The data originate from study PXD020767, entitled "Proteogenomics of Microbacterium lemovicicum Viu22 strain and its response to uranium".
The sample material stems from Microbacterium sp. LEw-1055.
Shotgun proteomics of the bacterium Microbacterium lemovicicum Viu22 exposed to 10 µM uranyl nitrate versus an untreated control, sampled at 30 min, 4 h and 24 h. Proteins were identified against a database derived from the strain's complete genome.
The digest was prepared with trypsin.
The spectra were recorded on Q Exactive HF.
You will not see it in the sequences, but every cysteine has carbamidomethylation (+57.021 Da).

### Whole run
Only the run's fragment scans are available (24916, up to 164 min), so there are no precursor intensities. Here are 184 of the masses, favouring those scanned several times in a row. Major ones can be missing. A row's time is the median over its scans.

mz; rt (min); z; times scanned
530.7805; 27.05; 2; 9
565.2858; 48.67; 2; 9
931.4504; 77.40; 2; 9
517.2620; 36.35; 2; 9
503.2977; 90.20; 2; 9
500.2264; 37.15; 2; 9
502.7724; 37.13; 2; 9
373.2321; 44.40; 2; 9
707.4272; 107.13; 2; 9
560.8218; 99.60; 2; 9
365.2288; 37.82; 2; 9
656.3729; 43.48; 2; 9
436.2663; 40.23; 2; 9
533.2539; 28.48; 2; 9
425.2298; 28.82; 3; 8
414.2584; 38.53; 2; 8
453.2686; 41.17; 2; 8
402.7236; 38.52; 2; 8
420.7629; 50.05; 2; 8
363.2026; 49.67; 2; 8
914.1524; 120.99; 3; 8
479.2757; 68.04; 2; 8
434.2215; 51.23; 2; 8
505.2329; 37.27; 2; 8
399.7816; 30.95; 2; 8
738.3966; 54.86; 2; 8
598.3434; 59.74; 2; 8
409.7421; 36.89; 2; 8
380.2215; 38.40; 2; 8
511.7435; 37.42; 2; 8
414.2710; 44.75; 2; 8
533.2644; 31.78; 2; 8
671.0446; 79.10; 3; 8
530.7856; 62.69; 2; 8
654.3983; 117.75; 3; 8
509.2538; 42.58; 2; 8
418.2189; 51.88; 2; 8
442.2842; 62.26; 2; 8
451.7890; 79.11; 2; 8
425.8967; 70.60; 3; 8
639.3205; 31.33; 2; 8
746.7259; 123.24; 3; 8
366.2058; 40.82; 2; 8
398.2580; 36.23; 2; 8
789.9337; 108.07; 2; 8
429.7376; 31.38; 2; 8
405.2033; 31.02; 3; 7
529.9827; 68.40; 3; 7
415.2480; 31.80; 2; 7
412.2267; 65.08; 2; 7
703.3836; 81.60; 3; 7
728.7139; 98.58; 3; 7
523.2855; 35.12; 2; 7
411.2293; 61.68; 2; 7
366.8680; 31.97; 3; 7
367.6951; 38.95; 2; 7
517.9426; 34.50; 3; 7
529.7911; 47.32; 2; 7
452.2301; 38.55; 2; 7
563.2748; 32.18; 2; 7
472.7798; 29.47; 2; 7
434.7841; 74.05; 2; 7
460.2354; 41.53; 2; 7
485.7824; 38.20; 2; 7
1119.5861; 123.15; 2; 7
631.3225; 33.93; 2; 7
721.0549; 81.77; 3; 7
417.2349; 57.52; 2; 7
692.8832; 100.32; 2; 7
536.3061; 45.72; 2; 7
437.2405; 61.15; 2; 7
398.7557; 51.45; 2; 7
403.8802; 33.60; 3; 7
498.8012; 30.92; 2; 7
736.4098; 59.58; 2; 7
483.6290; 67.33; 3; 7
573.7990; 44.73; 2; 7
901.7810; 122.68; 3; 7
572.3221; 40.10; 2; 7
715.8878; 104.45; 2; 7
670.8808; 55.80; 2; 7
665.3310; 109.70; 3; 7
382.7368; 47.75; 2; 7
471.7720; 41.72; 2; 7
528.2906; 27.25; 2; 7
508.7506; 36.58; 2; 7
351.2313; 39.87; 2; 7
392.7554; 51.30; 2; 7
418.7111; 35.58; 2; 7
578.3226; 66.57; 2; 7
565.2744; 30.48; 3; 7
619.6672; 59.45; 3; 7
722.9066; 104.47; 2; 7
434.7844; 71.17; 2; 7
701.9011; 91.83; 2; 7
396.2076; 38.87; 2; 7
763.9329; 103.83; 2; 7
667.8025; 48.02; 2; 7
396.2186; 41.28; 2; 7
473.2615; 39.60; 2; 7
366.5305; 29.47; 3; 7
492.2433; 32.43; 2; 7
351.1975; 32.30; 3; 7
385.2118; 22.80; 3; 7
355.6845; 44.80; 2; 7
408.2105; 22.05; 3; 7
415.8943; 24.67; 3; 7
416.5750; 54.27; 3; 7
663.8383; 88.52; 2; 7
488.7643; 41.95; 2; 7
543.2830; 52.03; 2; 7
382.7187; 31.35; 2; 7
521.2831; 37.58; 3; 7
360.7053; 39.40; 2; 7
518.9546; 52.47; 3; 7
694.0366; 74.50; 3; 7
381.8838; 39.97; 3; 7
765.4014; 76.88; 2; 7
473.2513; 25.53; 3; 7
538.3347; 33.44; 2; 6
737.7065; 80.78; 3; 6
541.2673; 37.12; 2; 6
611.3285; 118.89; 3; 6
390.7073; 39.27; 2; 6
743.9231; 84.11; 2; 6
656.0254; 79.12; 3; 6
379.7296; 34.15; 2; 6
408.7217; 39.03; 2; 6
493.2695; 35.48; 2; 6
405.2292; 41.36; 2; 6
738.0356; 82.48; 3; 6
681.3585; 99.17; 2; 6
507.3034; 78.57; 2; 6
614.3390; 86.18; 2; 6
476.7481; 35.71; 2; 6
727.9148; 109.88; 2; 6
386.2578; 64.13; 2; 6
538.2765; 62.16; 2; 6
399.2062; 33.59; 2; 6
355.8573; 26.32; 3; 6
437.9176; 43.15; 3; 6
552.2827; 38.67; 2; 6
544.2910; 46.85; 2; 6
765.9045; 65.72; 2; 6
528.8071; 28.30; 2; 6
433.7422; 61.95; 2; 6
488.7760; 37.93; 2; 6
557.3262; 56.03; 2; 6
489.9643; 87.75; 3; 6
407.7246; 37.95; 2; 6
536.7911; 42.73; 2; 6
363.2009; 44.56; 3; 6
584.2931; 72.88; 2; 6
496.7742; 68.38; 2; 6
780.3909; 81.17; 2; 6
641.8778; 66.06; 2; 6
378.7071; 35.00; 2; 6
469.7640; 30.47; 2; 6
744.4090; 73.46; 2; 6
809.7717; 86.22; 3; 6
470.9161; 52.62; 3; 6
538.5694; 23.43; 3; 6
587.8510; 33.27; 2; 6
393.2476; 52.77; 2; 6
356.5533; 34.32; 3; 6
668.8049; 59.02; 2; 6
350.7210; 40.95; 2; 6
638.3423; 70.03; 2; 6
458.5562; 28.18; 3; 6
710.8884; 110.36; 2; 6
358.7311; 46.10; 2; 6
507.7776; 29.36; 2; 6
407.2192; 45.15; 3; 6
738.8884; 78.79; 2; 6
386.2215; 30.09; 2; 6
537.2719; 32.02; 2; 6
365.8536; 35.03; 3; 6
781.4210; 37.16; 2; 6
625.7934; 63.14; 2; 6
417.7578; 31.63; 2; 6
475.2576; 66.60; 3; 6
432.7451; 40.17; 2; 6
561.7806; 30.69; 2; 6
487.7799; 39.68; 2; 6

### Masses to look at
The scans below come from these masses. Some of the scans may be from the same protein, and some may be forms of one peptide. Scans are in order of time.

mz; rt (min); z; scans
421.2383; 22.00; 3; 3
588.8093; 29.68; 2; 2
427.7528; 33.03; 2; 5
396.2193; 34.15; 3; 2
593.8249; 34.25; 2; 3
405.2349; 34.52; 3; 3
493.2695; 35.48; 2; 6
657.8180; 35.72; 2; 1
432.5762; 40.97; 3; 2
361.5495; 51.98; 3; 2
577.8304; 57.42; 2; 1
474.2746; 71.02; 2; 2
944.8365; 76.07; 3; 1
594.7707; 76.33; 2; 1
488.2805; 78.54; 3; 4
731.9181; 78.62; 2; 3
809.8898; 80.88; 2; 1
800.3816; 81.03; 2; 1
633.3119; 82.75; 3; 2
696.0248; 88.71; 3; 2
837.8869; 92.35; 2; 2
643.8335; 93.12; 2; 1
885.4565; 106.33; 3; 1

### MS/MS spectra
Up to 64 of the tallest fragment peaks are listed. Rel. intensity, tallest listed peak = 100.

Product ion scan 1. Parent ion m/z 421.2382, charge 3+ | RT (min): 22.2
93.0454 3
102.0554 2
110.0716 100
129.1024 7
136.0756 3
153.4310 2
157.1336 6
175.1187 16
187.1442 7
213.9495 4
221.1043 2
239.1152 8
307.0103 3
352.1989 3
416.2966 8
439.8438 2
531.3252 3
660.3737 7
Peptide: HTLLHEDLKR, confident, 99%
Ions assigned: imm. H at 110.0716, y1 at 175.1187, b2 at 239.1152, y3 at 416.2966, y5 at 660.3737, y4 at 531.3252, b3 at 352.1989, b2-H2O at 221.1043, imm. E at 102.0554

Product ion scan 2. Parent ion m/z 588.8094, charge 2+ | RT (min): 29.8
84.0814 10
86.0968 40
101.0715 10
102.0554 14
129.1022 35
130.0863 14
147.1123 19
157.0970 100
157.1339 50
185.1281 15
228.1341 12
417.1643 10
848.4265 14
Peptide: VGATSTDEAVVK, probable, 90%
Ions assigned: b2 at 157.0970, a2 at 129.1022, y1 at 147.1123, y1-NH3 at 130.0863, y8 at 848.4265, imm. E at 102.0554, b3 at 228.1341, imm. K-NH3 at 84.0814, int TDEA at 417.1643

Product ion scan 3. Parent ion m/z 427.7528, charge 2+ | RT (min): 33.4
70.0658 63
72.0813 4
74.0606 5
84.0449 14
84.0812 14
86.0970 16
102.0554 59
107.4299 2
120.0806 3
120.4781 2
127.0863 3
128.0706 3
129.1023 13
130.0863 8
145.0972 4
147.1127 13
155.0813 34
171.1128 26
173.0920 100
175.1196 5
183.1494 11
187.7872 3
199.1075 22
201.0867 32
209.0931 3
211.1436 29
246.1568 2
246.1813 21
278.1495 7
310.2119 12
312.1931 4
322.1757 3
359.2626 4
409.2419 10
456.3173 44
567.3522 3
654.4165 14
Peptide: AEPTPLVK, confident, 99%
Ions assigned: a2 at 173.0920, imm. P at 70.0658, imm. E at 102.0554, y4 at 456.3173, b2 at 201.0867, int PL at 211.1436, int PT-CO at 171.1128, int PT at 199.1075, y2 at 246.1813, imm. L/I at 86.0970, imm. E-H2O at 84.0449, y6 at 654.4165, imm. K-NH3 at 84.0812, y1-H2O at 129.1023, y1 at 147.1127, int PLV at 310.2119, int PL-CO at 183.1494, int PTPL at 409.2419, y1-NH3 at 130.0863, imm. T at 74.0606, imm. V at 72.0813, int TPL at 312.1931, y3 at 359.2626

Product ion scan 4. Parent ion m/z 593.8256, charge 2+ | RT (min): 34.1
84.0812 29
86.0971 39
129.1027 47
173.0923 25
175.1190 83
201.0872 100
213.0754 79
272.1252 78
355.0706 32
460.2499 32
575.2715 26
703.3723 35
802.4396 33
Peptide: AEALVKDAVDR, confident, 99%
Ions assigned: b2 at 201.0872, y1 at 175.1190, b3 at 272.1252, imm. L/I at 86.0971, y6 at 703.3723, y7 at 802.4396, y4 at 460.2499, imm. K-NH3 at 84.0812, y5 at 575.2715, a2 at 173.0923

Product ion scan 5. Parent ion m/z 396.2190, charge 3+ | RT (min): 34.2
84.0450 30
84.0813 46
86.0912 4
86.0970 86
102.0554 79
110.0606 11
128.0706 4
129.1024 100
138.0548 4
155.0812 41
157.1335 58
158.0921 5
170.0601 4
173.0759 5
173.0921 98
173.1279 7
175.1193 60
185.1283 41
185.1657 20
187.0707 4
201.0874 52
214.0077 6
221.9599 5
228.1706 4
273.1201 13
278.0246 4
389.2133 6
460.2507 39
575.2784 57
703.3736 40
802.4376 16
The same neutral mass as scan 4, at another charge and at about the same time. Recurring here: that scan's b2, y1, y4, y5, y6 and y7.
Peptide: AEALVKDAVDR, confident, 99%
Ions assigned: a2 at 173.0921, imm. L/I at 86.0970, imm. E at 102.0554, y1 at 175.1193, int AL-CO at 157.1335, y5 at 575.2784, b2 at 201.0874, imm. K-NH3 at 84.0813, int AL at 185.1283, y6 at 703.3736, y4 at 460.2507, imm. E-H2O at 84.0450, y7 at 802.4376, y2-NH3 at 273.1201, y3 at 389.2133, y1-NH3 at 158.0921, int VK at 228.1706, int DA at 187.0707

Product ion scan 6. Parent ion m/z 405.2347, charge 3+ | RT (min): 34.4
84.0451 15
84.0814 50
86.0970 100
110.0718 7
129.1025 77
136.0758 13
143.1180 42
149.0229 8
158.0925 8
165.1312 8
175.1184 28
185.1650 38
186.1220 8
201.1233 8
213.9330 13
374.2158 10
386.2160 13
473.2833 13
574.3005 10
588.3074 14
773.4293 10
Peptide: LVEVGKDVAAGR, probable, 90%
Ions assigned: imm. L/I at 86.0970, imm. K-NH3 at 84.0814, a2 at 185.1650, y1 at 175.1184, imm. E-H2O at 84.0451, y6 at 588.3074, y5 at 473.2833, y4 at 374.2158, y8 at 773.4293, y1-NH3 at 158.0925, int GK at 186.1220

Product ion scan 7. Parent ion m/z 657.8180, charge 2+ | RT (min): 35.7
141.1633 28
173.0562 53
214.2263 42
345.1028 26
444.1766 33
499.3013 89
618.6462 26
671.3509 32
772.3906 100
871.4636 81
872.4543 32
Peptide: GDGDVVTGDQPVR, confident, 99%
Ions assigned: y7 at 772.3906, y4 at 499.3013, y8 at 871.4636, b2 at 173.0562, b5 at 444.1766, y6 at 671.3509, b4 at 345.1028

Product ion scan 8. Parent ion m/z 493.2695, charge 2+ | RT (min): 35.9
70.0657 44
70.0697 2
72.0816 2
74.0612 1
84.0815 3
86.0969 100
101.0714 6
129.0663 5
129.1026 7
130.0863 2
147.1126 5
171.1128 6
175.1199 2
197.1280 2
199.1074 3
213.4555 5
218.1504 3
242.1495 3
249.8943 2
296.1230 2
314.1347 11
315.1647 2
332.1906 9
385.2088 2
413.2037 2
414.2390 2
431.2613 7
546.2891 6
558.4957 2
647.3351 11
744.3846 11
Peptide: GALPTDVNAK, confident, 99%
Ions assigned: imm. L/I at 86.0969, imm. P at 70.0657, y7 at 744.3846, int PTD at 314.1347, y6 at 647.3351, y3 at 332.1906, y4 at 431.2613, y1-H2O at 129.1026, int PT-CO at 171.1128, a2 at 101.0714, y5 at 546.2891, b2 at 129.0663, y1 at 147.1126, imm. K-NH3 at 84.0815, int PT at 199.1074, b3 at 242.1495, y2 at 218.1504, int PTDV at 413.2037, y1-NH3 at 130.0863, y3-NH3 at 315.1647, int PTD-H2O at 296.1230, imm. V at 72.0816, y4-NH3 at 414.2390, imm. T at 74.0612

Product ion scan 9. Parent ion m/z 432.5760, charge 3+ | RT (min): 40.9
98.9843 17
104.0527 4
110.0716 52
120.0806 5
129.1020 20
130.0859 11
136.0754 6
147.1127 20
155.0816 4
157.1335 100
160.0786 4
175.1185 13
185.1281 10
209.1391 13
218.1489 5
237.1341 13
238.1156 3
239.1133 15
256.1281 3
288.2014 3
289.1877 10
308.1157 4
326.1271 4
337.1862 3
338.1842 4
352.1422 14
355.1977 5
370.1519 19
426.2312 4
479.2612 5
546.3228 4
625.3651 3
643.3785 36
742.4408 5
Peptide: AIMTHVPGTVAAK, confident, 99%
Ions assigned: a2 at 157.1335, imm. H at 110.0716, y7 at 643.3785, y1-H2O at 129.1020, y1 at 147.1127, int MTH at 370.1519, int TH at 239.1133, int MTH-H2O at 352.1422, int HV at 237.1341, int HV-CO at 209.1391, y1-NH3 at 130.0859, b2 at 185.1281, y3 at 289.1877, y2 at 218.1489, y8 at 742.4408, int VPGT at 355.1977, int PG at 155.0816, imm. M at 104.0527, int THV at 338.1842, y6 at 546.3228, int PGTVA at 426.2312, int PGT at 256.1281, y7-H2O at 625.3651

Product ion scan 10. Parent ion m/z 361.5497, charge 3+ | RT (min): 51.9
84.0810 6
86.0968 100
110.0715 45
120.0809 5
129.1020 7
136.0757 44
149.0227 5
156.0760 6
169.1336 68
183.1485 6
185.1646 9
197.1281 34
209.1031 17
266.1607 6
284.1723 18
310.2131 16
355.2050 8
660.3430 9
Peptide: LPVIAAYAHK, probable, 90%
Ions assigned: imm. L/I at 86.0968, int PV-CO at 169.1336, imm. H at 110.0715, imm. Y at 136.0757, int PV at 197.1281, y2 at 284.1723, int AH at 209.1031, b3 at 310.2131, y6 at 660.3430, y3 at 355.2050, y1-H2O at 129.1020, imm. K-NH3 at 84.0810, a2 at 183.1485, y2-H2O at 266.1607

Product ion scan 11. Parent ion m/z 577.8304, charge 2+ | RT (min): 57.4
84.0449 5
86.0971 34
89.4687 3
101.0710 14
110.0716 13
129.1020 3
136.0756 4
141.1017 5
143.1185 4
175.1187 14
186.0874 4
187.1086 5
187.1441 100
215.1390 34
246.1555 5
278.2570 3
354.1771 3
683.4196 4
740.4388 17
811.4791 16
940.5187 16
Peptide: TLEAGPQLVRA, confident, 99%
Ions assigned: a2 at 187.1441, b2 at 215.1390, imm. L/I at 86.0971, y7 at 740.4388, y9 at 940.5187, y8 at 811.4791, imm. Q at 101.0710, imm. E-H2O at 84.0449, y2 at 246.1555, y6 at 683.4196, int AGPQ at 354.1771

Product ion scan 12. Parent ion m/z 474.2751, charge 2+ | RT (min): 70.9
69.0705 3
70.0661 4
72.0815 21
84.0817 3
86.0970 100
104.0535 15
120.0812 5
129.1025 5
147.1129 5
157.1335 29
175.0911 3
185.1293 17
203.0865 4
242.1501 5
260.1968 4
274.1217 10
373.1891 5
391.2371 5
Peptide: IAMAAVMLK, confident, 98%
Ions assigned: imm. L/I at 86.0970, a2 at 157.1335, imm. V at 72.0815, b2 at 185.1293, imm. M at 104.0535, int AMA at 274.1217, int AAV at 242.1501, int MAAV at 373.1891, y3 at 391.2371, y1 at 147.1129, y1-H2O at 129.1025, int AM at 203.0865, y2 at 260.1968, int AM-CO at 175.0911, imm. K-NH3 at 84.0817

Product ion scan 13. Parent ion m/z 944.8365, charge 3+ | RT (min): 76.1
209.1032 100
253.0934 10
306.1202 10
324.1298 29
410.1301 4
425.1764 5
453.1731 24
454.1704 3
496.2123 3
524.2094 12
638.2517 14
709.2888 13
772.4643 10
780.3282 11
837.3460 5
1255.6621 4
Peptide: AHDEANAAGIGDLVLINETRPLSATKR, probable, 90%
Ions assigned: b2 at 209.1032, b3 at 324.1298, b4 at 453.1731, b6 at 638.2517, b7 at 709.2888, b5 at 524.2094, b8 at 780.3282, b3-H2O at 306.1202, int HD at 253.0934, y7 at 772.4643, a4 at 425.1764, b9 at 837.3460, y11-NH3 at 1255.6621, a5 at 496.2123

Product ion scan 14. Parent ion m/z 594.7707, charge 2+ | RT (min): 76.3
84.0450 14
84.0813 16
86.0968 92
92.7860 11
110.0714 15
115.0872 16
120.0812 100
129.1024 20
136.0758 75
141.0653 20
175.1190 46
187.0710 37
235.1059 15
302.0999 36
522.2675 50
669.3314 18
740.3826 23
Peptide: ADDFAFPSYR, confident, 99%
Ions assigned: imm. F at 120.0812, imm. Y at 136.0758, y4 at 522.2675, y1 at 175.1190, b2 at 187.0710, b3 at 302.0999, y6 at 740.3826, y5 at 669.3314

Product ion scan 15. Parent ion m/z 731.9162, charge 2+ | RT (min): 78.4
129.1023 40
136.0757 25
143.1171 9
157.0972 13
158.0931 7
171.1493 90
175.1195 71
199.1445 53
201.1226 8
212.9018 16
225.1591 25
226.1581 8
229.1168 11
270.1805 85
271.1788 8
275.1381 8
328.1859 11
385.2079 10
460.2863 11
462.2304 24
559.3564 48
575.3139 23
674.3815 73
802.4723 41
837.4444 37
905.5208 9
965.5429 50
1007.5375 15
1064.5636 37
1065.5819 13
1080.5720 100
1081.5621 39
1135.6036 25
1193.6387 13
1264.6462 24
Peptide: VGLIDYKDVATLR, confident, 99%
Ions assigned: y9 at 1080.5720, b3 at 270.1805, y6 at 674.3815, y1 at 175.1195, y8 at 965.5429, y5 at 559.3564, y7 at 802.4723, a2 at 129.1023, imm. Y at 136.0757, b2 at 157.0972, y10 at 1193.6387, y4 at 460.2863, int ID at 229.1168, int ID-CO at 201.1226, y2-NH3 at 271.1788, y1-NH3 at 158.0931

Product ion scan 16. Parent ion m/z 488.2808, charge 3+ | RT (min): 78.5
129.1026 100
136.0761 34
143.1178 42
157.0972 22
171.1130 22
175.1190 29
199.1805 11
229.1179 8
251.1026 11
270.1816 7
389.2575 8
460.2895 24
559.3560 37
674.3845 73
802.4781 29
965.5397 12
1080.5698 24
Same neutral mass as scan 15, in a different charge state and at about the same time. The peaks in common include that scan's b3, y1, y4, y5, y6, y7, y8 and y9.
Peptide: VGLIDYKDVATLR, confident, 99%
Ions assigned: a2 at 129.1026, y6 at 674.3845, int GL-CO at 143.1178, y5 at 559.3560, imm. Y at 136.0761, y1 at 175.1190, y7 at 802.4781, y4 at 460.2895, y9 at 1080.5698, int GL at 171.1130, b2 at 157.0972, y8 at 965.5397, int ID at 229.1179, b3 at 270.1816

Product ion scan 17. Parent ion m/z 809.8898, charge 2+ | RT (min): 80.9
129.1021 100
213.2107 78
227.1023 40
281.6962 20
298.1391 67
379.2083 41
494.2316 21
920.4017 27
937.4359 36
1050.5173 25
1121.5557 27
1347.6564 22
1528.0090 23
Peptide: GVDPEAIQTVDDFGR, probable, 90%
Ions assigned: a2 at 129.1021, int PEA at 298.1391, y3 at 379.2083, int PE at 227.1023, y8 at 937.4359, y8-NH3 at 920.4017, y10 at 1121.5557, y9 at 1050.5173, y12 at 1347.6564, y4 at 494.2316

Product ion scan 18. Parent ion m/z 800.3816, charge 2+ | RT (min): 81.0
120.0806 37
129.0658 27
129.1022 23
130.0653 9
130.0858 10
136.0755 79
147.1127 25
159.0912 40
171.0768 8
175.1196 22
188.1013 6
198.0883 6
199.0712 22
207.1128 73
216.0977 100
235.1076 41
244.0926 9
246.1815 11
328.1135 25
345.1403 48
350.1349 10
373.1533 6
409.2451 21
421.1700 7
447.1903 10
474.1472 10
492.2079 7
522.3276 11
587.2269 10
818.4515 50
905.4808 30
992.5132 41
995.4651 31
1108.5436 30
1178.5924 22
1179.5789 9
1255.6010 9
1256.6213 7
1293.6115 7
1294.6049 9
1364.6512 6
Peptide: TNEFLDDQDLYVK, confident, 99%
Ions assigned: b2 at 216.0977, imm. Y at 136.0755, b3 at 345.1403, imm. F at 120.0806, y8 at 995.4651, y9 at 1108.5436, b3-NH3 at 328.1135, y1 at 147.1127, y1-H2O at 129.1022, b2-NH3 at 199.0712, y3 at 409.2451, y4 at 522.3276, y2 at 246.1815, int DDQD at 474.1472, y1-NH3 at 130.0858, int NE at 244.0926, b4 at 492.2079, a2 at 188.1013, b2-H2O at 198.0883
Probable co-eluting peptide: AYADWSSPVNAVYR (2+, m/z 799.88): y1 at 175.1196, b2 at 235.1076, b4 at 421.1700, y7 at 818.4515, y8 at 905.4808, y9 at 992.5132, y10 at 1178.5924, y12 at 1364.6512

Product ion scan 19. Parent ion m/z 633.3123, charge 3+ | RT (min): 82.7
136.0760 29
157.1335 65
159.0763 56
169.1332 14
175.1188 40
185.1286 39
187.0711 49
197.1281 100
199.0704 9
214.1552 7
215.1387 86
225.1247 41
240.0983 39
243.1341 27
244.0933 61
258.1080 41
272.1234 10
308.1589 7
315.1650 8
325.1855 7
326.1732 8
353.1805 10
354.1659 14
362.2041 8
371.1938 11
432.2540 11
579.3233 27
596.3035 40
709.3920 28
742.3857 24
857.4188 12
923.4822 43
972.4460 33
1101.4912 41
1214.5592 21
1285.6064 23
Peptide: ELEQIALEDDYFKER, confident, 99%
Ions assigned: a2 at 215.1387, int IA-CO at 157.1335, int EQ at 258.1080, b2-H2O at 225.1247, y8 at 1101.4912, y1 at 175.1188, b5-NH3 at 596.3035, int EQ-H2O at 240.0983, int IA at 185.1286, y7 at 972.4460, imm. Y at 136.0760, y4 at 579.3233, b2 at 243.1341, y5 at 742.3857, y10 at 1285.6064, y9 at 1214.5592, b3-H2O at 354.1659, y6 at 857.4188, y3 at 432.2540, int LEQ at 371.1938, int LEQ-H2O at 353.1805
Probable co-eluting peptide: DAGVDVLSFGGTK (2+, m/z 633.32): b2 at 187.0711, b3 at 244.0933, y4 at 362.2041, y7 at 709.3920, y9 at 923.4822

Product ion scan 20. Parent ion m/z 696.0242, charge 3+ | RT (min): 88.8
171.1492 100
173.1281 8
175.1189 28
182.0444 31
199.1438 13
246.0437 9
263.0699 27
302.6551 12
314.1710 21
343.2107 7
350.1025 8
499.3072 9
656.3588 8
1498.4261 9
Peptide: VVDM[Oxidation]SDLGAVAAALEERPAR, probable, 90%
Ions assigned: a2 at 171.1492, y1 at 175.1189, int DM[Oxidation] at 263.0699, b3 at 314.1710, b2 at 199.1438, y4 at 499.3072, int DM[Oxidation]S at 350.1025, y3 at 343.2107

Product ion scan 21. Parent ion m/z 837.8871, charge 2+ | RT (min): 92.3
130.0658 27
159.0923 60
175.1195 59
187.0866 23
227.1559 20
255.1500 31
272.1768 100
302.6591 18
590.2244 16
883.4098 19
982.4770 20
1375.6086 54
Peptide: WIDYDVELYSTDR, probable, 90%
Ions assigned: a2 at 272.1768, imm. W at 159.0923, y1 at 175.1195, y11 at 1375.6086, y8 at 982.4770, y7 at 883.4098

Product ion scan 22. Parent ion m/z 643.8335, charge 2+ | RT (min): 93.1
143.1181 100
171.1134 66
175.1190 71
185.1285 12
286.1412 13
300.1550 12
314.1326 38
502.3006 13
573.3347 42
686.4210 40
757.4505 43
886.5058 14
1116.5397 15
Peptide: GLDDEALALVDR, confident, 99%
Ions assigned: a2 at 143.1181, y1 at 175.1190, b2 at 171.1134, y7 at 757.4505, y5 at 573.3347, y6 at 686.4210, y10 at 1116.5397, y8 at 886.5058, b3 at 286.1412, y4 at 502.3006, int AL at 185.1285

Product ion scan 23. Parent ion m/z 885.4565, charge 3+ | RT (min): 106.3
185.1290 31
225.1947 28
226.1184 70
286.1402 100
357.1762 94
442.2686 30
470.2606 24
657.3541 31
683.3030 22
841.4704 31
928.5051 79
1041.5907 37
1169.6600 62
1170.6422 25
Peptide: ALDGIVTDPQSSDSVQLSALMHLTR, probable, 90%
Ions assigned: int LDG at 286.1402, b4 at 357.1762, y8 at 928.5051, int PQ at 226.1184, y10 at 1169.6600, y9 at 1041.5907, y5 at 657.3541, y7 at 841.4704, b2 at 185.1290, a5 at 442.2686, b5 at 470.2606

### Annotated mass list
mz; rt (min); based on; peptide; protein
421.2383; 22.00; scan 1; HTLLHEDLKR; Citrate synthase (A0A147EZR7)
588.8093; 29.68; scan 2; VGATSTDEAVVK; -
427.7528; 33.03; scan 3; AEPTPLVK; -
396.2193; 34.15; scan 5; AEALVKDAVDR; -
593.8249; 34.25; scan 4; AEALVKDAVDR; -
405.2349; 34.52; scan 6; LVEVGKDVAAGR; -
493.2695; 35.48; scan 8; GALPTDVNAK; -
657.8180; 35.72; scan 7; GDGDVVTGDQPVR; -
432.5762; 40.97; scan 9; AIMTHVPGTVAAK; -
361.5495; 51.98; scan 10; LPVIAAYAHK; Citrate synthase (A0A147EZR7)
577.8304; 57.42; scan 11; TLEAGPQLVRA; -
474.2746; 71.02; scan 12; IAMAAVMLK; -
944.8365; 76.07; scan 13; AHDEANAAGIGDLVLINETRPLSATKR; -
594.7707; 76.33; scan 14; ADDFAFPSYR; -
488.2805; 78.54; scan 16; VGLIDYKDVATLR; -
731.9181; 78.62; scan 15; VGLIDYKDVATLR; -
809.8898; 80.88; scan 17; GVDPEAIQTVDDFGR; -
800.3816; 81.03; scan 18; TNEFLDDQDLYVK; -
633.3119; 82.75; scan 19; ELEQIALEDDYFKER; Citrate synthase (A0A147EZR7)
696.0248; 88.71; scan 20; VVDM[Oxidation]SDLGAVAAALEERPAR; -
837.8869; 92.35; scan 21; WIDYDVELYSTDR; -
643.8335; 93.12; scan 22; GLDDEALALVDR; -
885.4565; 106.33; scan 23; ALDGIVTDPQSSDSVQLSALMHLTR; -

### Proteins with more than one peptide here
- Scans 1, 10 and 19: 3 peptides of Citrate synthase (NS220_04125, A0A147EZR7, Microbacterium testaceum). These scans cover residues 102-111, 160-169 and 334-348 of its 417 residues.